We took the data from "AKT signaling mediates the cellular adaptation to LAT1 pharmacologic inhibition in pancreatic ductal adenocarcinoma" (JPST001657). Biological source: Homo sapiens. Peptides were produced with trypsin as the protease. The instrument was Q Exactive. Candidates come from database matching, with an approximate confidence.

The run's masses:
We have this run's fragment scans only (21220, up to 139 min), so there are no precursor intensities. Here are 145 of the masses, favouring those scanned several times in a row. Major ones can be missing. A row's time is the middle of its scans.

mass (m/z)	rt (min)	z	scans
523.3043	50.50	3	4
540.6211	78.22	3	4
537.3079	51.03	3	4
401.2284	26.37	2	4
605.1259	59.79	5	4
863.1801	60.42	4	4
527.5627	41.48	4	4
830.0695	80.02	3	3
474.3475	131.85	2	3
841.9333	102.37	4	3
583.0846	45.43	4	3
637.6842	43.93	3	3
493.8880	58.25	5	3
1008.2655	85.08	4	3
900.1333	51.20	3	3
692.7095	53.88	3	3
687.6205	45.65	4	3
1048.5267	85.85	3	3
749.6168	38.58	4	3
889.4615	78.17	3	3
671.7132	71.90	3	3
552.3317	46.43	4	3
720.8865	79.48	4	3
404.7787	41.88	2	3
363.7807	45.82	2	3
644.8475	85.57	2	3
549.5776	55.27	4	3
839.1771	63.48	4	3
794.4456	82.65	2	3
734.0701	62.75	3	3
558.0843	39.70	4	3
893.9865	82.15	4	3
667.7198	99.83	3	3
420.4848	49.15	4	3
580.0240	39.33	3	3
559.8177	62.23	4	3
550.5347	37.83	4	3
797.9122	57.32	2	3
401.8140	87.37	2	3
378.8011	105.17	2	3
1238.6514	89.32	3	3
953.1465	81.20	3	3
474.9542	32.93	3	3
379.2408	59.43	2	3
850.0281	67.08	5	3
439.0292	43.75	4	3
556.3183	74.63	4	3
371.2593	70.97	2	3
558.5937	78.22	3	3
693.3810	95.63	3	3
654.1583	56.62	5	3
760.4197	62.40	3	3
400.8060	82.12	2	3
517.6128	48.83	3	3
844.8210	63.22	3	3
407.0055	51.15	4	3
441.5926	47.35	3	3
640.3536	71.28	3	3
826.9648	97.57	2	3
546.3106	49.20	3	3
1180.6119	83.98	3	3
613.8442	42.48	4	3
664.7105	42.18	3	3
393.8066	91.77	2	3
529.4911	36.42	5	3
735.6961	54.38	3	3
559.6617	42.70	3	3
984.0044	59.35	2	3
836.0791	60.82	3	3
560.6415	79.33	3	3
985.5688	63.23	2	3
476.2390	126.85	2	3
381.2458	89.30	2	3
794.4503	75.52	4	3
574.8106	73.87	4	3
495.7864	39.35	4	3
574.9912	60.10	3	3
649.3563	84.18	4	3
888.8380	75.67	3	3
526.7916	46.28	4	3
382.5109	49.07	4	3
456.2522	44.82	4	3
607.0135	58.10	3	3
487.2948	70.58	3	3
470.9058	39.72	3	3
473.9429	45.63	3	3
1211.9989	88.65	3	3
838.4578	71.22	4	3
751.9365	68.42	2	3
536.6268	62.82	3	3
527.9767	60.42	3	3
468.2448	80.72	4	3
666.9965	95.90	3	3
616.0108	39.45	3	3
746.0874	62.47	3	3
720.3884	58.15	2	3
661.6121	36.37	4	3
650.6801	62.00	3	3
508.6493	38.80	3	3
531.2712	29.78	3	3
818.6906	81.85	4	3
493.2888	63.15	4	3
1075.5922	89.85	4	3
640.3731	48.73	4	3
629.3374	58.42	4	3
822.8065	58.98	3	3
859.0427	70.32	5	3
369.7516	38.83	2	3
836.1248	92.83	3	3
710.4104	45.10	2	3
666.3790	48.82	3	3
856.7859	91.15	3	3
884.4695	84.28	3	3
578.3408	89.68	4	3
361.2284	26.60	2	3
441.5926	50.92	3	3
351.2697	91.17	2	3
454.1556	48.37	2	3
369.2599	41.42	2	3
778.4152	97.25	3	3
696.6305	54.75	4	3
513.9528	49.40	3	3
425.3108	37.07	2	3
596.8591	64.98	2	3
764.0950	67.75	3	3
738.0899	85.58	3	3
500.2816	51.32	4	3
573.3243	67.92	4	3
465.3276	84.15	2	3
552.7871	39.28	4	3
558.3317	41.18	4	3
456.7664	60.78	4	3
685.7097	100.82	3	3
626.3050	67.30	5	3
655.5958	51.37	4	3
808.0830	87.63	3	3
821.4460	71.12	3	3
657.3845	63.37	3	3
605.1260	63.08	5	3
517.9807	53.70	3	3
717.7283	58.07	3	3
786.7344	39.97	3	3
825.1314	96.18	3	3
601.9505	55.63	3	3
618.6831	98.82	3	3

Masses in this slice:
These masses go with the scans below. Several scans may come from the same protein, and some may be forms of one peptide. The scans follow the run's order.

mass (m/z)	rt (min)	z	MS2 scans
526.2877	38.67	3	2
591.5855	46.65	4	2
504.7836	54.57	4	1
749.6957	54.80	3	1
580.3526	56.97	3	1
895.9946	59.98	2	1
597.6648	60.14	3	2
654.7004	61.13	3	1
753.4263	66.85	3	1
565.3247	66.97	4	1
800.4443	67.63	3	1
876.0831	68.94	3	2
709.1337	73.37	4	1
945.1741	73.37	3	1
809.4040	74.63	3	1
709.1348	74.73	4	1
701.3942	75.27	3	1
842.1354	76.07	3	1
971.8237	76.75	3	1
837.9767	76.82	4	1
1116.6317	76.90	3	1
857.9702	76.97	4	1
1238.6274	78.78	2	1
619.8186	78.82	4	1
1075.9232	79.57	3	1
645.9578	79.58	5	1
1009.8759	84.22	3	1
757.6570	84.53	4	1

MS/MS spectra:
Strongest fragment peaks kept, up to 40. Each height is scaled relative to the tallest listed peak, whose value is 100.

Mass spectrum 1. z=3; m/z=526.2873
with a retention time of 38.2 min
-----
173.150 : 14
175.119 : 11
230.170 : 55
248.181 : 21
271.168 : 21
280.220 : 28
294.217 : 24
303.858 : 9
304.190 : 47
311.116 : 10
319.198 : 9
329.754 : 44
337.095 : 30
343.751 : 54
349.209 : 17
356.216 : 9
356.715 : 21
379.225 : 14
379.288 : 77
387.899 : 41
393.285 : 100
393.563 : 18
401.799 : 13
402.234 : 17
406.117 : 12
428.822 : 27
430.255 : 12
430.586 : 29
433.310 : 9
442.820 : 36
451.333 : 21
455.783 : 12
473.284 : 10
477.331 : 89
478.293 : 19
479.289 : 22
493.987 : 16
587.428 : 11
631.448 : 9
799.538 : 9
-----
Top hit: no peptide assigned

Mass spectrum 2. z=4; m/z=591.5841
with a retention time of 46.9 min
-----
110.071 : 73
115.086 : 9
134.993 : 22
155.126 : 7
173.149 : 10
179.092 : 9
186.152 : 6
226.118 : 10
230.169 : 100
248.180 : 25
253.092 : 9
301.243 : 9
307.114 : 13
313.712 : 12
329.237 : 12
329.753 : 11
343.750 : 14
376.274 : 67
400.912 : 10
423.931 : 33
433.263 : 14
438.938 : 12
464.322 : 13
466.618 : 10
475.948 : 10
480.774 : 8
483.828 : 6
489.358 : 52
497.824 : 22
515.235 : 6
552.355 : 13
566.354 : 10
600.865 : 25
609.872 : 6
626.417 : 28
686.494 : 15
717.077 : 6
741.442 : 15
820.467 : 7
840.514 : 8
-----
Top hit: [+229.1629]-VK[+229.1629]PPGGHS[+79.9663]PQVN[+0.9840]HLK[+229.1629]
Reliability: 0.90
Marked peaks: Imm-H at 110.071; int(PQ) at 226.118; intact tag at 230.169; int(N[+0.9840]H) at 253.092; a1 at 301.243; y3^2 at 313.712; b1 at 329.237; b2^2 at 343.750; y1 at 376.274; y2 at 489.358; b6^2 at 497.824; b7^2 at 566.354; b8-H3PO4^2 at 600.865; y3 at 626.417; b2 at 686.494; y4 at 741.442; b12-H3PO4^2 at 820.467; y5 at 840.514

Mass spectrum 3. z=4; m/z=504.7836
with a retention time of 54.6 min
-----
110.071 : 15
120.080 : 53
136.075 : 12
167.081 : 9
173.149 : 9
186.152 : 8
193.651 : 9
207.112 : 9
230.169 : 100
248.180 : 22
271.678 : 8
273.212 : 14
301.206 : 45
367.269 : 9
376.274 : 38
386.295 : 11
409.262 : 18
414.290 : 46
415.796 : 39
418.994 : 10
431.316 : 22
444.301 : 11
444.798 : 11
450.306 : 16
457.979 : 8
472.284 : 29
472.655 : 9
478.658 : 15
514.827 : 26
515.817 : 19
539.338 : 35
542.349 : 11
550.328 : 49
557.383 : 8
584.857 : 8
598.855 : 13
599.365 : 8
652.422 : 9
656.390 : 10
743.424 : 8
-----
Top hit: [+229.1629]-AIQGGSFES[+79.9663]PK[+229.1629]K[+229.1629]
Reliability: 0.99
Marked peaks: Imm-F at 120.080; intact tag at 230.169; a1 at 273.212; b1 at 301.206; y2^2 at 367.269; y1 at 376.274; a2 at 386.295; b2 at 414.290; y3^2 at 415.796; y4-H3PO4^2 at 450.306; y5-H3PO4^2 at 514.827; b3 at 542.349; b4 at 599.365; b5 at 656.390; b6 at 743.424

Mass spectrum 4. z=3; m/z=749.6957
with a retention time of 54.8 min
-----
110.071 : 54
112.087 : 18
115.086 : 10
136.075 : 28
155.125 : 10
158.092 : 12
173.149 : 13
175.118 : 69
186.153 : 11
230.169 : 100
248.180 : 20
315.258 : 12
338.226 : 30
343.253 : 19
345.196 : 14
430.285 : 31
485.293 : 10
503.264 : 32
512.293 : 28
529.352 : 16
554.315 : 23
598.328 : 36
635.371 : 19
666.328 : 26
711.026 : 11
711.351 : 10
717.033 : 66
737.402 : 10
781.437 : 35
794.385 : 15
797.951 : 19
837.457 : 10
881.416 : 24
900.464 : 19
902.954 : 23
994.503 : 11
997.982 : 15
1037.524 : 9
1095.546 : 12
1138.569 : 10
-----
Top hit: [+229.1629]-DSAYQSITHYRPVS[+79.9663]ASR
Reliability: 0.75
Not ruled out: [+229.1629]-DSAYQSITHYRPVSAS[+79.9663]R [0.25]
Same sequence; the site is what is uncertain.
Marked peaks for the leading candidate: Imm-H at 110.071; Imm-R-NH3 at 112.087; Imm-Y at 136.075; y1-NH3 at 158.092; y1 at 175.118; intact tag at 230.169; b1 at 345.196; b3 at 503.264; y6-H3PO4 at 598.328; b4 at 666.328; parent-H3PO4^3 at 717.033; b5 at 794.385; b6 at 881.416; y16-H3PO4^2 at 902.954; b7 at 994.503; b8 at 1095.546

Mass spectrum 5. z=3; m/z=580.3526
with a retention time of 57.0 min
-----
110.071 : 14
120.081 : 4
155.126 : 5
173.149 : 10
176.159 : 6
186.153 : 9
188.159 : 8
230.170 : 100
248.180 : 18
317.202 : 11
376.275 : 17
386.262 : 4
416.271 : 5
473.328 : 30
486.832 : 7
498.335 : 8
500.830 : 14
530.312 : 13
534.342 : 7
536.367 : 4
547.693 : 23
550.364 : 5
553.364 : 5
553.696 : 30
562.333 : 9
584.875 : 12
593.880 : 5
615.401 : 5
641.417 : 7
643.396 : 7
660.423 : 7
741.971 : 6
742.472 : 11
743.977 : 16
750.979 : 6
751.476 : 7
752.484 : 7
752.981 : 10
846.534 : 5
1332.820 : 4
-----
Top hit: [+229.1629]-SVNLK[+229.1629]VS[+79.9663]PK[+229.1629]
Reliability: 0.99
Marked peaks: intact tag at 230.170; b1 at 317.202; y1 at 376.275; b2 at 416.271; y2 at 473.328; b5^2 at 500.830; b3 at 530.312; parent-H3PO4^3 at 547.693; b6^2 at 550.364; b7-H3PO4^2 at 584.875; a4 at 615.401; y4-H3PO4 at 641.417; b4 at 643.396

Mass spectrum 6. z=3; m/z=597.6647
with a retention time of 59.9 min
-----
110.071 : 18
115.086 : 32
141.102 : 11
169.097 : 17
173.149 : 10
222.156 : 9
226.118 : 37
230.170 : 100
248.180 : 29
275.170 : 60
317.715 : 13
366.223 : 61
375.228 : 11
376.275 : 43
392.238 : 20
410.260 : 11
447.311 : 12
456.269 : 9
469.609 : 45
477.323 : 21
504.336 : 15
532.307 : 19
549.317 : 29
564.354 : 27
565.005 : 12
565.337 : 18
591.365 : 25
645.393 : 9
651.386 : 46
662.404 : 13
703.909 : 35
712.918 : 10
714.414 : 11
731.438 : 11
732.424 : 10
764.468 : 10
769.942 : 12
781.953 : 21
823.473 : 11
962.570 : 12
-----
Top hit: [+229.1629]-YRLS[+79.9663]PTLSSTK[+229.1629]
Reliability: 0.98
Marked peaks: intact tag at 230.170; b2^2 at 275.170; b4-H3PO4^2 at 366.223; y1 at 376.275; y2 at 477.323; b2-NH3 at 532.307; y3 at 564.354; parent-H3PO4^3 at 565.005; parent-H3PO4^3+i at 565.337; b3-NH3 at 645.393; y4 at 651.386; b4-H3PO4 at 731.438; y5 at 764.468; y7 at 962.570

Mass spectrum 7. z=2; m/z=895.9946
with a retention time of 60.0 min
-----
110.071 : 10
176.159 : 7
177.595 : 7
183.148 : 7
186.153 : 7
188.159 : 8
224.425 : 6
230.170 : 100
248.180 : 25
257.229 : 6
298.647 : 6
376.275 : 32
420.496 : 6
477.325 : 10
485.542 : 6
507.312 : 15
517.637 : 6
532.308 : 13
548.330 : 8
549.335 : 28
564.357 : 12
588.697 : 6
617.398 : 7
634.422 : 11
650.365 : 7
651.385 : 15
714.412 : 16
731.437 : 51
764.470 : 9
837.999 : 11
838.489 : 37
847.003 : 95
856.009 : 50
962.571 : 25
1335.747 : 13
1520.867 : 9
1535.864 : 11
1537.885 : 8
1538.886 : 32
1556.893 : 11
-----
Same neutral mass as scan 6, in a different charge state and at about the same time. Recurring here: scan 6's y1, y2, y3, y4, y5 and y7.
Top hit: [+229.1629]-YRLS[+79.9663]PTLSSTK[+229.1629]
Reliability: 0.99
Marked peaks: intact tag at 230.170; y1 at 376.275; y2 at 477.325; b2-NH3 at 532.308; b2 at 549.335; y3 at 564.357; a3 at 634.422; y4 at 651.385; b4-H3PO4 at 731.437; y5 at 764.470; parent-H3PO4^2 at 847.003; y7 at 962.571

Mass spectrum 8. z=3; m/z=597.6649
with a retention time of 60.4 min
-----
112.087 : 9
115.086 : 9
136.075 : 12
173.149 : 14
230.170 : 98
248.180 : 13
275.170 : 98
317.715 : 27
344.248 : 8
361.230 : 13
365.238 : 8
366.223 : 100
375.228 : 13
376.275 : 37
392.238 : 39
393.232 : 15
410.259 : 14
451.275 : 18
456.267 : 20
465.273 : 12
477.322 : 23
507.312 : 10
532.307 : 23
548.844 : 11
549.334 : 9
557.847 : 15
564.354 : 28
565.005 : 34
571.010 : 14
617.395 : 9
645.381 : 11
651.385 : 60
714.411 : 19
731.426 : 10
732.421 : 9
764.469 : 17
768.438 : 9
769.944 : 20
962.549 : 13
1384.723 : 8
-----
The same precursor as scan 6. Shared peaks include that scan's b2^2, y1, y2, y3, y4 and y5.
Top hit: [+229.1629]-YRLS[+79.9663]PTLSSTK[+229.1629]
Reliability: 0.75
Not ruled out: [+229.1629]-YRLSPT[+79.9663]LSSTK[+229.1629] [0.20]
Same sequence; the site is what is uncertain.
Marked peaks for the leading candidate: Imm-R-NH3 at 112.087; Imm-Y at 136.075; intact tag at 230.170; b2^2 at 275.170; a1 at 365.238; b4-H3PO4^2 at 366.223; y1 at 376.275; b1 at 393.232; b6-H3PO4^2 at 465.273; y2 at 477.322; b2-NH3 at 532.307; b2 at 549.334; y3 at 564.354; parent-H3PO4^3 at 565.005; y4 at 651.385; y5 at 764.469

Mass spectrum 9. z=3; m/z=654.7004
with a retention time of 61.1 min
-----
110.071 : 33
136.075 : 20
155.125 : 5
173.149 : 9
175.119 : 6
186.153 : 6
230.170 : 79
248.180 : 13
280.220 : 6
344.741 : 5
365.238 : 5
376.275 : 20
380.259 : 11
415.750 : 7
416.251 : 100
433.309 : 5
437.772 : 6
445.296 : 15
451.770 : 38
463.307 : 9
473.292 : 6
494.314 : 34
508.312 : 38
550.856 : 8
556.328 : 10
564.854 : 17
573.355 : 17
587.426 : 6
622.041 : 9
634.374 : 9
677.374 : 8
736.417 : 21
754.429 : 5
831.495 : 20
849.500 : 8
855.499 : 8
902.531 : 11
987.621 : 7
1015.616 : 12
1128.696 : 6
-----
Top hit: [+229.1629]-K[+229.1629]EDALLYQS[+79.9663]K[+229.1629]
Reliability: 0.99
Marked peaks: Imm-Y at 136.075; intact tag at 230.170; y1 at 376.275; b3^2 at 416.251; y2-H3PO4 at 445.296; b4^2 at 451.770; b5^2 at 508.312; b6^2 at 564.854; y3-H3PO4 at 573.355; b1 at 587.426; parent-H3PO4^3 at 622.041; y4-H3PO4 at 736.417; b3 at 831.495; y5-H3PO4 at 849.500; b4 at 902.531; a5 at 987.621; b5 at 1015.616; b6 at 1128.696

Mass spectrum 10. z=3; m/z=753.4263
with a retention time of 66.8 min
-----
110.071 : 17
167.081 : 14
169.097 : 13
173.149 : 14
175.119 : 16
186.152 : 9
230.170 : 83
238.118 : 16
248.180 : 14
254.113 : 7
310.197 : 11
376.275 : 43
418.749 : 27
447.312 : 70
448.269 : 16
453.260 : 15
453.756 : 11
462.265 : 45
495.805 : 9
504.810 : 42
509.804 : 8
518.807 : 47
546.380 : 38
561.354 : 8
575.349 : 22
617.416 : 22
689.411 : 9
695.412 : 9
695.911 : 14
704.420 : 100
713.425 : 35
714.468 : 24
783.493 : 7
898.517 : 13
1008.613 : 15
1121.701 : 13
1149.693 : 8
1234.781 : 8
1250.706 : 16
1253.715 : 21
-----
Top hit: [+229.1629]-RIHAESLLLDS[+79.9663]PAVAK[+229.1629]
Reliability: 0.99
Marked peaks: Imm-H at 110.071; int(PA) at 169.097; intact tag at 230.170; b3-NH3^2 at 310.197; y1 at 376.275; b5^2 at 418.749; y2 at 447.312; b6-H2O^2 at 453.260; b6-NH3^2 at 453.756; b6^2 at 462.265; b7-H2O^2 at 509.804; b7^2 at 518.807; y3 at 546.380; b8^2 at 575.349; y4 at 617.416; b10^2 at 689.411; y5 at 714.468; y6-H3PO4 at 783.493; y7-H3PO4 at 898.517; a8 at 1121.701; b8 at 1149.693

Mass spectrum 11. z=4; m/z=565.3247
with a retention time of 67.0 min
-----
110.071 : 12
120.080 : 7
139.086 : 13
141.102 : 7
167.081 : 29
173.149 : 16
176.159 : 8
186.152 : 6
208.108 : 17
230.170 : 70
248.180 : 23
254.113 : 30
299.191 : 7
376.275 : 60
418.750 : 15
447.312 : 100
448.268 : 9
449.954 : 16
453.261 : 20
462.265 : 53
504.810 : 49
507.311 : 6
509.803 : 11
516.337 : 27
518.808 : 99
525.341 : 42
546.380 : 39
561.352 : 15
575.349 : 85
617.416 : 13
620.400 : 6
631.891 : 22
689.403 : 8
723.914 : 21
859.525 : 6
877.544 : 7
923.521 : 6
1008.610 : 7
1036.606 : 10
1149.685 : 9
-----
Same neutral mass as scan 10, at another charge and at about the same time. The peaks in common include that scan's b7^2, b8, b8^2, b10^2, y1, y2, y3 and y4.
Top hit: [+229.1629]-RIHAESLLLDS[+79.9663]PAVAK[+229.1629]
Reliability: 0.99
Marked peaks: Imm-H at 110.071; intact tag at 230.170; y1 at 376.275; b5^2 at 418.750; y2 at 447.312; b6-H2O^2 at 453.261; b6^2 at 462.265; b7-H2O^2 at 509.803; b7^2 at 518.808; y3 at 546.380; b8^2 at 575.349; y4 at 617.416; b9^2 at 631.891; b10^2 at 689.403; b11-H3PO4^2 at 723.914; b6 at 923.521; a7 at 1008.610; b7 at 1036.606; b8 at 1149.685

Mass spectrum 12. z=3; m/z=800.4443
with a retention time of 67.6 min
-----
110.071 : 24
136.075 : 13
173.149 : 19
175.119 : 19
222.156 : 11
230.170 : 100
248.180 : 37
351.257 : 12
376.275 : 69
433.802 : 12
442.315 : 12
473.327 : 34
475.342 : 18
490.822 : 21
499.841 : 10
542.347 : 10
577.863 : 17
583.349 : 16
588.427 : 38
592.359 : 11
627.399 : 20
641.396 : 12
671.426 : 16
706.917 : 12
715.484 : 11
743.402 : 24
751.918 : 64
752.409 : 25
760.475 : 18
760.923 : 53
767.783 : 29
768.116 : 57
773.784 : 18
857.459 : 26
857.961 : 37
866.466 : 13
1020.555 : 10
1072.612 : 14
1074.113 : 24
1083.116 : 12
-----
Top hit: [+229.1629]-K[+229.1629]RPAS[+79.9663]MAVMEGDLVK[+229.1629]
Reliability: 0.99
Marked peaks: intact tag at 230.170; y1 at 376.275; y2 at 475.342; b5-H3PO4^2 at 490.822; y3 at 588.427; b8-H3PO4^2 at 641.396; b9-H3PO4^2 at 706.917; y5 at 760.475; parent-H3PO4^3 at 767.783; parent-H3PO4^3+i at 768.116; b12-H3PO4^2 at 857.459; y14-H3PO4^2 at 857.961; y7 at 1020.555

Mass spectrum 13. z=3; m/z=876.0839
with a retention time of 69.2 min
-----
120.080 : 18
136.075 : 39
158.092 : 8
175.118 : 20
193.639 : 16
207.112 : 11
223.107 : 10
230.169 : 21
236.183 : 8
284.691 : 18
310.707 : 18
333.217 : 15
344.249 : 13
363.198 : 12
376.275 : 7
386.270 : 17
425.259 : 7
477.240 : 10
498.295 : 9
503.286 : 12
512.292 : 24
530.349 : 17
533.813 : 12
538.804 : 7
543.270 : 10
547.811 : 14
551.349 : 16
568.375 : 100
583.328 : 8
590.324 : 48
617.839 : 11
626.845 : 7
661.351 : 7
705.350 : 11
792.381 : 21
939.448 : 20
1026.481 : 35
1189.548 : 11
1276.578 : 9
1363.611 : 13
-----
Top hit: [+229.1629]-RLS[+79.9663]PPSSSAASSYSFSDLNSTR
Reliability: 0.99
Marked peaks: Imm-F at 120.080; Imm-Y at 136.075; y1-NH3 at 158.092; y1 at 175.118; b1^2 at 193.639; intact tag at 230.169; b3-H3PO4^2 at 284.691; b4-H3PO4^2 at 333.217; y3 at 363.198; b1 at 386.270; b6-H3PO4^2 at 425.259; y4 at 477.240; b8-H3PO4^2 at 512.292; b9-H3PO4^2 at 547.811; b3-H3PO4 at 568.375; b10-H3PO4^2 at 583.328; y5 at 590.324; b11-H3PO4^2 at 626.845; y6 at 705.350; y7 at 792.381; y8 at 939.448; y9 at 1026.481; y10 at 1189.548; y11 at 1276.578; y12 at 1363.611

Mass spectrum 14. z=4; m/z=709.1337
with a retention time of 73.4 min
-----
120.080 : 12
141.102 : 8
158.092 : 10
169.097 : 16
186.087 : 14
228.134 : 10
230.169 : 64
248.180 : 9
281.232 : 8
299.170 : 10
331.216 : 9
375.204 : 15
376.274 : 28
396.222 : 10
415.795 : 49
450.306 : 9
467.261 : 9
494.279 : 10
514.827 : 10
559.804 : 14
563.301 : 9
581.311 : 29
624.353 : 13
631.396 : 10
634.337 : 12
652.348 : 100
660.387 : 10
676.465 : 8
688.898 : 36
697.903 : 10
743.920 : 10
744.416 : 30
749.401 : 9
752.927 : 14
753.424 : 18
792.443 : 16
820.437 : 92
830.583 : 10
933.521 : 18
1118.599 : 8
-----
Relative to scan 3, the neutral mass is about 817.40 Da heavier. Recurring here: scan 3's y1 and y3^2. Shifted by that mass: scan 3's b1 to 1118.599 (b9 here).
Top hit: [+229.1629]-TYSAPAINAIQGGSFES[+79.9663]PK[+229.1629]K[+229.1629]
Reliability: 0.99
Marked peaks: Imm-F at 120.080; int(AP-CO) at 141.102; int(NA-CO) at 158.092; int(AP) at 169.097; int(NA) at 186.087; int(IN) at 228.134; intact tag at 230.169; int(AIN) at 299.170; b1 at 331.216; y1 at 376.274; int(PAIN) at 396.222; y3^2 at 415.795; y4-H3PO4^2 at 450.306; int(PAINA) at 467.261; b2 at 494.279; y5-H3PO4^2 at 514.827; b3-H2O at 563.301; b3 at 581.311; a4 at 624.353; y13^3 at 634.337; b4 at 652.348; y8-H3PO4^2 at 660.387; y9-H3PO4^2 at 688.898; b5 at 749.401; y10-H3PO4^2 at 752.927; y10-H3PO4^2+i at 753.424; a6 at 792.443; b6 at 820.437; y3 at 830.583; b7 at 933.521; b9 at 1118.599

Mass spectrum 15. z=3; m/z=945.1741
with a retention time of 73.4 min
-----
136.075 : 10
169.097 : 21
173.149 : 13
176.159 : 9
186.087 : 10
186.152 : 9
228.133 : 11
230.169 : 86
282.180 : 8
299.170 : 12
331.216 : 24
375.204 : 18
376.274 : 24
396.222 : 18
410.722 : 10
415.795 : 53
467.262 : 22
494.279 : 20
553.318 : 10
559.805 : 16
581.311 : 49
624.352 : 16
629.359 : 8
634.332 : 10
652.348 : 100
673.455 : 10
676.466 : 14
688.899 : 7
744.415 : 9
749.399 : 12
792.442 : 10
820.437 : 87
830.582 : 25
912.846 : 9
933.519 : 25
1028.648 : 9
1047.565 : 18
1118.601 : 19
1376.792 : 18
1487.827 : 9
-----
Same neutral mass as scan 14, at another charge and at about the same time. Recurring here: scan 14's b4, b5, b6, b7, b9, y1, y3 and y3^2.
Top hit: [+229.1629]-TYSAPAINAIQGGSFES[+79.9663]PK[+229.1629]K[+229.1629]
Reliability: 0.95
Marked peaks: Imm-Y at 136.075; int(AP) at 169.097; int(NA) at 186.087; int(IN) at 228.133; intact tag at 230.169; int(PAI) at 282.180; int(AIN) at 299.170; b1 at 331.216; y1 at 376.274; int(PAIN) at 396.222; y3^2 at 415.795; int(PAINA) at 467.262; b2 at 494.279; a3 at 553.318; b3 at 581.311; a4 at 624.352; b4-H2O at 634.332; b4 at 652.348; y9-H3PO4^2 at 688.899; b5 at 749.399; a6 at 792.442; b6 at 820.437; y3 at 830.582; b7 at 933.519; y5-H3PO4 at 1028.648; b8 at 1047.565; b9 at 1118.601; y9-H3PO4 at 1376.792

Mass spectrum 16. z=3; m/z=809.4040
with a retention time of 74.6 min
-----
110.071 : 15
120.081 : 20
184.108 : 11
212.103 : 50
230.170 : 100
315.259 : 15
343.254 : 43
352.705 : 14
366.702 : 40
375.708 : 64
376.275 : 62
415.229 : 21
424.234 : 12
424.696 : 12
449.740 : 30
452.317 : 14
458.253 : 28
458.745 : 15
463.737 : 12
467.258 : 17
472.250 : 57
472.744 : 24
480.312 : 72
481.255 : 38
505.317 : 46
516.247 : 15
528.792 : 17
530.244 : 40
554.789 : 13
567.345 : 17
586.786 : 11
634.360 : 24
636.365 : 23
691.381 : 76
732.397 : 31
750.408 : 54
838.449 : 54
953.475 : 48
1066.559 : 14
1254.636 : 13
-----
Top hit: [+229.1629]-LHSS[+79.9663]NPNLSTLDFGEEK[+229.1629]
Reliability: 0.95
Marked peaks: Imm-H at 110.071; Imm-F at 120.081; int(NP-CO) at 184.108; int(NP) at 212.103; intact tag at 230.170; a1 at 315.259; b1 at 343.254; b5-H3PO4^2 at 375.708; y1 at 376.275; b6-H3PO4^2 at 424.234; b5^2 at 424.696; a2 at 452.317; b2 at 480.312; b7-H3PO4^2 at 481.255; y2 at 505.317; b7^2 at 530.244; b3 at 567.345; b8^2 at 586.786; y3 at 634.360; b4-H3PO4 at 636.365; y4 at 691.381; b5-H3PO4 at 750.408; y5 at 838.449; y6 at 953.475; y7 at 1066.559; y9 at 1254.636

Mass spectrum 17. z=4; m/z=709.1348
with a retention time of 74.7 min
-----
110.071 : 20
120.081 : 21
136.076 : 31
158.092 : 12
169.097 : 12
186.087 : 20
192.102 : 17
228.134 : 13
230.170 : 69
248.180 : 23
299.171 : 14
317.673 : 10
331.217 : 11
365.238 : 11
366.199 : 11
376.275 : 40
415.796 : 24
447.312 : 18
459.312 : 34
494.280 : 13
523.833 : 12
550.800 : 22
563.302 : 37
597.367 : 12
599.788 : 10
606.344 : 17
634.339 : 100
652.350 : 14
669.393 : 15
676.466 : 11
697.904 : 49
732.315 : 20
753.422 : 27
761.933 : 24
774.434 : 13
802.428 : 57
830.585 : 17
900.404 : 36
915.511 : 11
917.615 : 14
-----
The same precursor as scan 14. A modification may sit on another residue here, which would move the fragments between the two sites. Recurring here: that scan's b1, b2, y1, y3 and y3^2.
Top hit: [+229.1629]-TYS[+79.9663]APAINAIQGGSFESPK[+229.1629]K[+229.1629]
Reliability: 0.99
Marked peaks: Imm-F at 120.081; Imm-Y at 136.076; int(NA-CO) at 158.092; int(AP) at 169.097; int(NA) at 186.087; int(IN) at 228.134; intact tag at 230.170; int(AIN) at 299.171; b1 at 331.217; y1 at 376.275; y3^2 at 415.796; y4^2 at 459.312; b2 at 494.280; y5^2 at 523.833; b3-H3PO4 at 563.302; y6^2 at 597.367; b4-H3PO4 at 634.339; y8^2 at 669.393; y9^2 at 697.904; b4 at 732.315; y10-NH3^2 at 753.422; y10^2 at 761.933; b6-H3PO4 at 802.428; y3 at 830.585; b6 at 900.404; b7-H3PO4 at 915.511; y4 at 917.615

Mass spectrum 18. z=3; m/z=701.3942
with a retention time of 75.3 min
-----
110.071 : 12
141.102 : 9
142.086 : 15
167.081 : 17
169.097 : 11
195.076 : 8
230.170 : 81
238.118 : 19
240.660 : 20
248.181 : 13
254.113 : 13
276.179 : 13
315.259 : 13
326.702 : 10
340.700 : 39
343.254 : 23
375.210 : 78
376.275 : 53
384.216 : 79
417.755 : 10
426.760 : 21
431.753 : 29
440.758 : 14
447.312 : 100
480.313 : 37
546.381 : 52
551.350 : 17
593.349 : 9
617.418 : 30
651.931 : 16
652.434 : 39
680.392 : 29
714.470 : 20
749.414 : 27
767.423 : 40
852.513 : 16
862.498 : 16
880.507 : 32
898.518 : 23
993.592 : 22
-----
Compared with scan 10, the neutral mass is about 156.10 Da lighter. The peaks in common include that scan's y1, y2, y3, y4 and y5. Shifted by that mass, divided by the ion's charge: that scan's b5^2 to 340.700 (b4^2 here), b6^2 to 384.216 (b5^2 here), b7^2 to 440.758 (b6^2 here), b8 to 993.592 (b7 here).
Top hit: [+229.1629]-IHAESLLLDS[+79.9663]PAVAK[+229.1629]
Reliability: 0.99
Marked peaks: Imm-H at 110.071; int(PA-CO) at 141.102; int(PA) at 169.097; intact tag at 230.170; b2^2 at 240.660; b3^2 at 276.179; a1 at 315.259; b4^2 at 340.700; b1 at 343.254; b5-H2O^2 at 375.210; y1 at 376.275; b5^2 at 384.216; b6-H2O^2 at 431.753; b6^2 at 440.758; y2 at 447.312; b2 at 480.313; y3 at 546.381; b3 at 551.350; y4 at 617.418; b4 at 680.392; y5 at 714.470; b5-H2O at 749.414; b5 at 767.423; a6 at 852.513; b6-H2O at 862.498; b6 at 880.507; y7-H3PO4 at 898.518; b7 at 993.592

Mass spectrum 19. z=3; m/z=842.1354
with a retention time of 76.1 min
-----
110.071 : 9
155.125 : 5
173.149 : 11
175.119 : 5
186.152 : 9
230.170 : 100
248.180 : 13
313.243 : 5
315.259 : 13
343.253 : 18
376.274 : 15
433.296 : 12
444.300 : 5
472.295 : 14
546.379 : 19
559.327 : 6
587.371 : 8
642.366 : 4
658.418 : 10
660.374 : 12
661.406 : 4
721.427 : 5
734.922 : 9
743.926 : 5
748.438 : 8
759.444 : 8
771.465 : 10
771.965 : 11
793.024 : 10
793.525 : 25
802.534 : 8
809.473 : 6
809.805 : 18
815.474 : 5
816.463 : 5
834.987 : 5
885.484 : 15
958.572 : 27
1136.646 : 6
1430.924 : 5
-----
Top hit: [+229.1629]-LESTVGS[+79.9663]PEK[+229.1629]PLSDLGK[+229.1629]
Reliability: 0.99
Marked peaks: intact tag at 230.170; a1 at 315.259; b1 at 343.253; y1 at 376.274; y2 at 433.296; a2 at 444.300; b2 at 472.295; y3 at 546.379; b3 at 559.327; b4-H2O at 642.366; y8^2 at 658.418; b4 at 660.374; y4 at 661.406; b10-H3PO4^2 at 734.922; y5 at 748.438; b5 at 759.444; y10^2 at 771.465; y10^2+i at 771.965; parent-H3PO4^3 at 809.473; b6 at 816.463; b7-H3PO4 at 885.484; y7 at 958.572

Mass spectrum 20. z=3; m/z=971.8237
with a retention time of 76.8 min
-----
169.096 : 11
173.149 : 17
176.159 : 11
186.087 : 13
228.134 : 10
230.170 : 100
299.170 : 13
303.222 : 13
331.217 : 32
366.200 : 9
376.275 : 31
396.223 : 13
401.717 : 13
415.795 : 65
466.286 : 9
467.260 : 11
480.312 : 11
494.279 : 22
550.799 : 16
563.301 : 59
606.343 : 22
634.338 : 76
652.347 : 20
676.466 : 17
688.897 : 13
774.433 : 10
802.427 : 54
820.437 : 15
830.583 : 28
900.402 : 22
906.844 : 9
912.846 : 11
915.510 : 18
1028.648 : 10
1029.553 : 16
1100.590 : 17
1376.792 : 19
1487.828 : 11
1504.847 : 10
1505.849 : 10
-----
Compared with scan 17, the neutral mass is about 79.94 Da heavier. Recurring here: scan 17's b1, b2, b6, y1, y3 and y3^2.
Top hit: [+229.1629]-TYS[+79.9663]APAINAIQGGSFES[+79.9663]PK[+229.1629]K[+229.1629]
Reliability: 0.85
Marked peaks: int(AP) at 169.096; int(NA) at 186.087; int(IN) at 228.134; intact tag at 230.170; int(AIN) at 299.170; a1 at 303.222; b1 at 331.217; y1 at 376.275; int(PAIN) at 396.223; y3^2 at 415.795; a2 at 466.286; int(PAINA) at 467.260; b2 at 494.279; b3-H3PO4 at 563.301; b4-H3PO4 at 634.338; y9-H3PO4^2 at 688.897; b6-H3PO4 at 802.427; y3 at 830.583; b6 at 900.402; b7-H3PO4 at 915.510; y5-H3PO4 at 1028.648; b8-H3PO4 at 1029.553; b9-H3PO4 at 1100.590; y9-H3PO4 at 1376.792; y10-H3PO4 at 1504.847; y10-H3PO4+i at 1505.849

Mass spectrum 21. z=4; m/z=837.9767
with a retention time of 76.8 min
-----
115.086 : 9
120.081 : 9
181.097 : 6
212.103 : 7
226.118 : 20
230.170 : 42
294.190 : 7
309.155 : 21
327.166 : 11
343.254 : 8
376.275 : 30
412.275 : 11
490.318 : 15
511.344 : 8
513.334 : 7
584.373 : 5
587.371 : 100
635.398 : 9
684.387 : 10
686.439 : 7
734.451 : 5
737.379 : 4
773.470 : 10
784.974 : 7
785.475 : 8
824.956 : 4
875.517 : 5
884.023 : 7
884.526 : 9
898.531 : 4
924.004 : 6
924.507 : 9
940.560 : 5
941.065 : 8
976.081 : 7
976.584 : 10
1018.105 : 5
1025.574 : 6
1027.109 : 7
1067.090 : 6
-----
Top hit: [+229.1629]-LS[+79.9663]VGAVSSK[+229.1629]PTTPTIATPQTVSVPNK[+229.1629] via the M+1 peak
Reliability: 0.95
Marked peaks: int(PN) at 212.103; int(PQ) at 226.118; intact tag at 230.170; y3^2 at 294.190; int(TPQ-H2O) at 309.155; int(TPQ) at 327.166; b1 at 343.254; y1 at 376.275; b2-H3PO4 at 412.275; y2 at 490.318; b3-H3PO4 at 511.344; y3 at 587.371; b9-H3PO4^2 at 635.398; b9^2 at 684.387; y4 at 686.439; b11-H3PO4^2 at 734.451; b5 at 737.379; y5 at 773.470; b12-H3PO4^2 at 784.974; b12-H3PO4^2+i at 785.475; b12-H2O^2 at 824.956; b14-H3PO4^2 at 884.023; b14-H3PO4^2+i at 884.526; b14-H2O^2 at 924.004; b14-H2O^2+i at 924.507; b15-H3PO4^2 at 940.560; b15-H3PO4^2+i at 941.065; b16-H3PO4^2 at 976.081; b16-H3PO4^2+i at 976.584; b17-NH3^2 at 1067.090

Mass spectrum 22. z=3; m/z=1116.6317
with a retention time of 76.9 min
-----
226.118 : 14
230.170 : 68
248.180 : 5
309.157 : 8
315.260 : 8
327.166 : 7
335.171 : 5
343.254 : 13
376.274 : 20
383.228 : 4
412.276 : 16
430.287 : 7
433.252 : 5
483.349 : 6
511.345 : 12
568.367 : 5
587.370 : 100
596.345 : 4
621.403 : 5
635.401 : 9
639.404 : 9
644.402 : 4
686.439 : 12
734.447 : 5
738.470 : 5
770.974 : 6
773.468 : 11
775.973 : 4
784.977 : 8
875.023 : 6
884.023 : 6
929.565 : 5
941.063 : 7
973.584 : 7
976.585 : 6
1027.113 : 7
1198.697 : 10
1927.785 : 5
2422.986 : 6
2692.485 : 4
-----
Top hit: [+229.1629]-LS[+79.9663]VGAVSSK[+229.1629]PTTPTIATPQTVSVPNK[+229.1629]
Reliability: 0.99
Marked peaks: int(PQ) at 226.118; intact tag at 230.170; int(TPQ-H2O) at 309.157; a1 at 315.260; int(TPQ) at 327.166; b1 at 343.254; y1 at 376.274; int(PTIA) at 383.228; b2-H3PO4 at 412.276; b3-H3PO4 at 511.345; b4-H3PO4 at 568.367; y3 at 587.370; b9-H3PO4^2 at 635.401; b5-H3PO4 at 639.404; y4 at 686.439; b11-H3PO4^2 at 734.447; b6-H3PO4 at 738.470; y5 at 773.468; b12-H3PO4^2 at 784.977; b14-H3PO4^2 at 884.023; y7 at 973.584; y9 at 1198.697

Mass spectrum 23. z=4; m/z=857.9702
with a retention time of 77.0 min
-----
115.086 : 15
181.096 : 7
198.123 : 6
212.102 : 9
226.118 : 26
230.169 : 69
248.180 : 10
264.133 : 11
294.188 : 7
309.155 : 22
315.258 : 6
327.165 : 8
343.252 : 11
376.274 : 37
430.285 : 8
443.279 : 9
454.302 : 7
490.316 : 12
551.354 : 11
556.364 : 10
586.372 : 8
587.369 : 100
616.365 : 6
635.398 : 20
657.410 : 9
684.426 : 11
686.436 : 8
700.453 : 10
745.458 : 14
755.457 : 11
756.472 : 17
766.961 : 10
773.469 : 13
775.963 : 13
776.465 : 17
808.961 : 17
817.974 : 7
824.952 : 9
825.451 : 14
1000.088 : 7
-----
Top hit: [+229.1629]-LSVGAVS[+79.9663]SK[+229.1629]PTT[+79.9663]PTIATPQTVSVPNK[+229.1629] via the M+1 peak
Reliability: 0.30
Not ruled out: [+229.1629]-LSVGAVSS[+79.9663]K[+229.1629]PTT[+79.9663]PTIATPQTVSVPNK[+229.1629] via the M+1 peak [0.25]; [+229.1629]-LSVGAVS[+79.9663]SK[+229.1629]PT[+79.9663]TPTIATPQTVSVPNK[+229.1629] via the M+1 peak [0.05]; [+229.1629]-LSVGAVSS[+79.9663]K[+229.1629]PT[+79.9663]TPTIATPQTVSVPNK[+229.1629] via the M+1 peak [0.05]
Same sequence; the site is what is uncertain.
Marked peaks for the leading candidate: int(PQ-CO) at 198.123; int(PN) at 212.102; int(PQ) at 226.118; intact tag at 230.169; y3^2 at 294.188; int(TPQ-H2O) at 309.155; a1 at 315.258; int(TPQ) at 327.165; b1 at 343.252; y1 at 376.274; b2 at 430.285; y2 at 490.316; int(K[+229.1629]PT) at 556.364; b4 at 586.372; y3 at 587.369; b9-H3PO4^2 at 635.398; b5 at 657.410; y4 at 686.436; y5-H2O at 755.457; b6 at 756.472; y5 at 773.469; b12-H3PO4^2 at 824.952; b12-H3PO4^2+i at 825.451

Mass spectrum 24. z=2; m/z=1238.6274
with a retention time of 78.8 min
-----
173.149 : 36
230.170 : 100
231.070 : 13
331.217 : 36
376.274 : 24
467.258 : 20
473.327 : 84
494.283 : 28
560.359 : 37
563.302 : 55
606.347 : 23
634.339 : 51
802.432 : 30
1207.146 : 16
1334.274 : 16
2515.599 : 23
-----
Compared with scan 15, the neutral mass is about 357.26 Da lighter. Recurring here: that scan's b1, b2 and y1. Shifted by that mass: that scan's y3 to 473.327 (y2 here).
Top hit: [+229.1629]-TYS[+79.9663]APAINAIQGGSFESPK[+229.1629]
Reliability: 0.90
Marked peaks: intact tag at 230.170; b1 at 331.217; y1 at 376.274; int(PAINA) at 467.258; y2 at 473.327; b2 at 494.283; y3 at 560.359; b3-H3PO4 at 563.302; b4-H3PO4 at 634.339; b6-H3PO4 at 802.432

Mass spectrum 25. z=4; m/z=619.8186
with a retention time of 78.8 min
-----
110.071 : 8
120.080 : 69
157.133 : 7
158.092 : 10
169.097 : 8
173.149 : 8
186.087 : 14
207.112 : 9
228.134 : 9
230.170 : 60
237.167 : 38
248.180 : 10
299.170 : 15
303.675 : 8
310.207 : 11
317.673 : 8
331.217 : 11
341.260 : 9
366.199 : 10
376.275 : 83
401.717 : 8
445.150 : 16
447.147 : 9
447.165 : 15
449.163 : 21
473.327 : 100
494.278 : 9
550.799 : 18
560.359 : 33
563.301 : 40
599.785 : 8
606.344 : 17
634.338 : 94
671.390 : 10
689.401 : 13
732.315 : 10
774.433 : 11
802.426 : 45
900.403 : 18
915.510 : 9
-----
Same neutral mass as scan 24, in a different charge state and at about the same time. Recurring here: scan 24's b1, b2, y1, y2 and y3.
Top hit: [+229.1629]-TYS[+79.9663]APAINAIQGGSFESPK[+229.1629]
Reliability: 0.99
Marked peaks: Imm-F at 120.080; int(NA-CO) at 158.092; int(AP) at 169.097; int(NA) at 186.087; int(IN) at 228.134; intact tag at 230.170; y2^2 at 237.167; int(AIN) at 299.170; b1 at 331.217; y1 at 376.275; y2 at 473.327; b2 at 494.278; y3 at 560.359; b3-H3PO4 at 563.301; b4-H3PO4 at 634.338; y4-H2O at 671.390; y4 at 689.401; b4 at 732.315; b6-H3PO4 at 802.426; b6 at 900.403; b7-H3PO4 at 915.510

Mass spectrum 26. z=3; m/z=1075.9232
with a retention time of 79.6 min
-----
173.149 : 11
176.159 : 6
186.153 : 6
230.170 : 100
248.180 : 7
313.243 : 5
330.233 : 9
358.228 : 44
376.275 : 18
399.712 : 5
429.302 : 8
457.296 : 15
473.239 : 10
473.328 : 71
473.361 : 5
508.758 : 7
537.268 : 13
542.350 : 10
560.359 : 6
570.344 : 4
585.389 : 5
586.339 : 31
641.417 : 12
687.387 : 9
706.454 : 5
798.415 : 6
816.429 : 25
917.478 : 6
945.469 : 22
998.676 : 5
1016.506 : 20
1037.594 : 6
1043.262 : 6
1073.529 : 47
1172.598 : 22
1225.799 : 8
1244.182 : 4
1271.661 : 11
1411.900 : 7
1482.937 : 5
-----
Compared with scan 5, the neutral mass is about 1486.71 Da heavier. Recurring here: that scan's y1 and y2. Shifted by that mass, divided by the ion's charge: that scan's b5^2 to 1244.182 (b20^2 here).
Top hit: [+229.1629]-QVETEEAGVVTTATASVNLK[+229.1629]VS[+79.9663]PK[+229.1629]
Reliability: 0.99
Marked peaks: intact tag at 230.170; a1 at 330.233; b1 at 358.228; y1 at 376.275; a2 at 429.302; b2 at 457.296; y2 at 473.328; y3-H3PO4 at 542.350; int(NLK[+229.1629]) at 585.389; b3 at 586.339; y4-H3PO4 at 641.417; b4 at 687.387; y9-H3PO4^2 at 706.454; b5-H2O at 798.415; b5 at 816.429; a6 at 917.478; b6 at 945.469; y5-H3PO4 at 998.676; b7 at 1016.506; parent-H3PO4^3 at 1043.262; b8 at 1073.529; b9 at 1172.598; y7-H3PO4 at 1225.799; b20^2 at 1244.182; b10 at 1271.661; y9-H3PO4 at 1411.900; y10-H3PO4 at 1482.937

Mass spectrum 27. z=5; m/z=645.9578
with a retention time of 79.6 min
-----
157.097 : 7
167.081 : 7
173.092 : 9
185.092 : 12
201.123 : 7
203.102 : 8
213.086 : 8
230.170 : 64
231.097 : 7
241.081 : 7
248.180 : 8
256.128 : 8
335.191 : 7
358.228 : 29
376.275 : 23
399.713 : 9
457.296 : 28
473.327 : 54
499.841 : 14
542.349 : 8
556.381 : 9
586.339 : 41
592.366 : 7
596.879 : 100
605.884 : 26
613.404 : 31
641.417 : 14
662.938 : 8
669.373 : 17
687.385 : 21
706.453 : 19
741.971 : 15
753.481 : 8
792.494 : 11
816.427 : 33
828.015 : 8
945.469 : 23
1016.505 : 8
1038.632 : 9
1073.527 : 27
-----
The same neutral mass as scan 26, at another charge and at about the same time. The peaks in common include scan 26's b3, b4, b5, b6, b7, b8, y1 and y2.
Top hit: [+229.1629]-QVETEEAGVVTTATASVNLK[+229.1629]VS[+79.9663]PK[+229.1629]
Reliability: 0.99
Marked peaks: int(GV) at 157.097; int(TA) at 173.092; int(TT-H2O) at 185.092; int(VT) at 201.123; int(TT) at 203.102; int(ET-H2O) at 213.086; intact tag at 230.170; int(ET) at 231.097; b1 at 358.228; y1 at 376.275; b2 at 457.296; y2 at 473.327; y5-H3PO4^2 at 499.841; y3-H3PO4 at 542.349; y6-H3PO4^2 at 556.381; b3 at 586.339; y7-H3PO4^2 at 613.404; y4-H3PO4 at 641.417; y8-H3PO4^2 at 662.938; b4-H2O at 669.373; b4 at 687.385; y9-H3PO4^2 at 706.453; y10-H3PO4^2 at 741.971; y11-H3PO4^2 at 792.494; b5 at 816.427; y12-H3PO4^2 at 828.015; b6 at 945.469; b7 at 1016.505; b8 at 1073.527

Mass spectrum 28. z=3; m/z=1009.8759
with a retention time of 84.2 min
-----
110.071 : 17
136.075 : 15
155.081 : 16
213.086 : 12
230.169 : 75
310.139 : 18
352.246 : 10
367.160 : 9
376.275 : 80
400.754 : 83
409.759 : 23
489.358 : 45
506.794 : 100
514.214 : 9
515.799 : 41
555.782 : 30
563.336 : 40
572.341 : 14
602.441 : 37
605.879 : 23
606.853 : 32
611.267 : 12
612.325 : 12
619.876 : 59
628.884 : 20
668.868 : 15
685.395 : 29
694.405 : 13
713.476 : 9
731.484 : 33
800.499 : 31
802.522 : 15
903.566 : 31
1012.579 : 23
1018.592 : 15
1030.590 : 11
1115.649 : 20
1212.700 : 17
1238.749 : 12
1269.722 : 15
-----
Top hit: [+229.1629]-GSK[+229.1629]S[+79.9663]PDLLMYQGPPDTAEIIK[+229.1629]
Reliability: 0.95
Marked peaks: Imm-Y at 136.075; int(GP) at 155.081; int(PD) at 213.086; intact tag at 230.169; int(PPD) at 310.139; int(GPPD) at 367.160; y1 at 376.275; b4-H3PO4^2 at 400.754; y2 at 489.358; b6-H3PO4^2 at 506.794; int(PDTAE) at 514.214; b6^2 at 555.782; b7-H3PO4^2 at 563.336; y3 at 602.441; y9^2 at 606.853; int(PPDTAE) at 611.267; b7^2 at 612.325; b8-H3PO4^2 at 619.876; b8^2 at 668.868; b9-H3PO4^2 at 685.395; b3-H2O at 713.476; b3 at 731.484; b4-H3PO4 at 800.499; y5 at 802.522; y6 at 903.566; b6-H3PO4 at 1012.579; y7 at 1018.592; y8 at 1115.649; y9 at 1212.700; b8-H3PO4 at 1238.749; y10 at 1269.722

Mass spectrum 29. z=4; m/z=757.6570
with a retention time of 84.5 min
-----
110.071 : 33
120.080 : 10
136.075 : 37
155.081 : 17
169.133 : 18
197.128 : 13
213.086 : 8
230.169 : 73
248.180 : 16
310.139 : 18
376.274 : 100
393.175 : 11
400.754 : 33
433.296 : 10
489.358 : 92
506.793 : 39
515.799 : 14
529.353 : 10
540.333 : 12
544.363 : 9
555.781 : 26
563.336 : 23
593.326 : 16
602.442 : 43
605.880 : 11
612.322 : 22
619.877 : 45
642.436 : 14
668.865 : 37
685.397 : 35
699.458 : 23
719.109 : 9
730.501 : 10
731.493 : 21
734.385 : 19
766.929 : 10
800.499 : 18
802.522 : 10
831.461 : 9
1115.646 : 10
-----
Same neutral mass as scan 28, at another charge and at about the same time. The peaks in common include that scan's b6^2, b7^2, b8^2, y1, y2, y3, y5 and y8.
Top hit: [+229.1629]-GSK[+229.1629]S[+79.9663]PDLLMYQGPPDTAEIIK[+229.1629]
Reliability: 0.80
Not ruled out: [+229.1629]-GS[+79.9663]K[+229.1629]SPDLLMYQGPPDTAEIIK[+229.1629] [0.15]
Same sequence; the site is what is uncertain.
Marked peaks for the leading candidate: Imm-Y at 136.075; int(GP) at 155.081; int(PD) at 213.086; intact tag at 230.169; int(PPD) at 310.139; y1 at 376.274; b4-H3PO4^2 at 400.754; y2 at 489.358; b6-H3PO4^2 at 506.793; b6^2 at 555.781; b7-H3PO4^2 at 563.336; y3 at 602.442; b7^2 at 612.322; b8-H3PO4^2 at 619.877; b8^2 at 668.865; b9-H3PO4^2 at 685.397; b9^2 at 734.385; b10-H3PO4^2 at 766.929; b4-H3PO4 at 800.499; y5 at 802.522; y8 at 1115.646

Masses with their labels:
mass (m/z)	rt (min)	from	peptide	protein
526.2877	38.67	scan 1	not assigned	-
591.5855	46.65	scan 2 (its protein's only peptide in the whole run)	[+229.1629]-VK[+229.1629]PPGGHS[+79.9663]PQVN[+0.9840]HLK[+229.1629]	ZNF592 (rests on one peptide)
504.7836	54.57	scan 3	[+229.1629]-AIQGGSFES[+79.9663]PK[+229.1629]K[+229.1629]	OSBPL3
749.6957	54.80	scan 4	[+229.1629]-DSAYQSITHYRPVS[+79.9663]ASR (site uncertain)	EMD
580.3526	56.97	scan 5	[+229.1629]-SVNLK[+229.1629]VS[+79.9663]PK[+229.1629]	PSIP1
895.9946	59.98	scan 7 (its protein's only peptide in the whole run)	[+229.1629]-YRLS[+79.9663]PTLSSTK[+229.1629]	MCPH1 (rests on one peptide)
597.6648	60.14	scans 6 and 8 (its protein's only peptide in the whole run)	[+229.1629]-YRLS[+79.9663]PTLSSTK[+229.1629]	MCPH1 (rests on one peptide)
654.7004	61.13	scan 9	[+229.1629]-K[+229.1629]EDALLYQS[+79.9663]K[+229.1629]	EMD
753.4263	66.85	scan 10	[+229.1629]-RIHAESLLLDS[+79.9663]PAVAK[+229.1629]	OSBPL3
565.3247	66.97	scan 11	[+229.1629]-RIHAESLLLDS[+79.9663]PAVAK[+229.1629]	OSBPL3
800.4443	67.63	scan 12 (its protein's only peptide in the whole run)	[+229.1629]-K[+229.1629]RPAS[+79.9663]MAVMEGDLVK[+229.1629]	ARHGAP17 (rests on one peptide)
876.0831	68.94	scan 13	[+229.1629]-RLS[+79.9663]PPSSSAASSYSFSDLNSTR	EMD
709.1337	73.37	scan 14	[+229.1629]-TYSAPAINAIQGGSFES[+79.9663]PK[+229.1629]K[+229.1629]	OSBPL3
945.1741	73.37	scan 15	[+229.1629]-TYSAPAINAIQGGSFES[+79.9663]PK[+229.1629]K[+229.1629]	OSBPL3
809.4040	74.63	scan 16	[+229.1629]-LHSS[+79.9663]NPNLSTLDFGEEK[+229.1629]	OSBPL3
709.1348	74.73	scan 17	[+229.1629]-TYS[+79.9663]APAINAIQGGSFESPK[+229.1629]K[+229.1629]	OSBPL3
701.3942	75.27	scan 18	[+229.1629]-IHAESLLLDS[+79.9663]PAVAK[+229.1629]	OSBPL3
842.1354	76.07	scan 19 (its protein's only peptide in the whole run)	[+229.1629]-LESTVGS[+79.9663]PEK[+229.1629]PLSDLGK[+229.1629]	KAT8 (rests on one peptide)
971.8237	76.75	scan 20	[+229.1629]-TYS[+79.9663]APAINAIQGGSFES[+79.9663]PK[+229.1629]K[+229.1629]	OSBPL3
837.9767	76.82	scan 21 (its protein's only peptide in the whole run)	[+229.1629]-LS[+79.9663]VGAVSSK[+229.1629]PTTPTIATPQTVSVPNK[+229.1629] via the M+1 peak	TAF9B (rests on one peptide)
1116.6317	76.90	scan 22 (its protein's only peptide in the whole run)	[+229.1629]-LS[+79.9663]VGAVSSK[+229.1629]PTTPTIATPQTVSVPNK[+229.1629]	TAF9B (rests on one peptide)
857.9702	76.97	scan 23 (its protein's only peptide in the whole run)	[+229.1629]-LSVGAVS[+79.9663]SK[+229.1629]PTT[+79.9663]PTIATPQTVSVPNK[+229.1629] via the M+1 peak (only a guess)	TAF9B, if the peptide is right (rests on one peptide)
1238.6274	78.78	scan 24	[+229.1629]-TYS[+79.9663]APAINAIQGGSFESPK[+229.1629]	OSBPL3
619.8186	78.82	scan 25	[+229.1629]-TYS[+79.9663]APAINAIQGGSFESPK[+229.1629]	OSBPL3
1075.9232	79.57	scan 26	[+229.1629]-QVETEEAGVVTTATASVNLK[+229.1629]VS[+79.9663]PK[+229.1629]	PSIP1
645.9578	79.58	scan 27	[+229.1629]-QVETEEAGVVTTATASVNLK[+229.1629]VS[+79.9663]PK[+229.1629]	PSIP1
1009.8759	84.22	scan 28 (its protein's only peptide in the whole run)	[+229.1629]-GSK[+229.1629]S[+79.9663]PDLLMYQGPPDTAEIIK[+229.1629]	KGD4 (rests on one peptide)
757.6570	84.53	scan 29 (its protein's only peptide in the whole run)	[+229.1629]-GSK[+229.1629]S[+79.9663]PDLLMYQGPPDTAEIIK[+229.1629] (site uncertain)	KGD4 (rests on one peptide)

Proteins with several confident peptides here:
- Scans 3, 10, 11, 14, 15, 16, 17, 18, 20, 24 and 25: 6 peptides of Oxysterol-binding protein-related protein 3 (OSBPL3, Q9H4L5). These scans cover residues 249-268, 301-317 and 400-415 of its 887 residues.
- Scans 4, 9 and 13: 3 peptides of Emerin (EMD, P50402). These scans cover residues 47-68, 79-88 and 158-174 of its 254 residues.
- Scans 5, 26 and 27: 2 peptides of PC4 and SFRS1-interacting protein (PSIP1, O75475). These scans cover residues 156-179 of its 530 residues.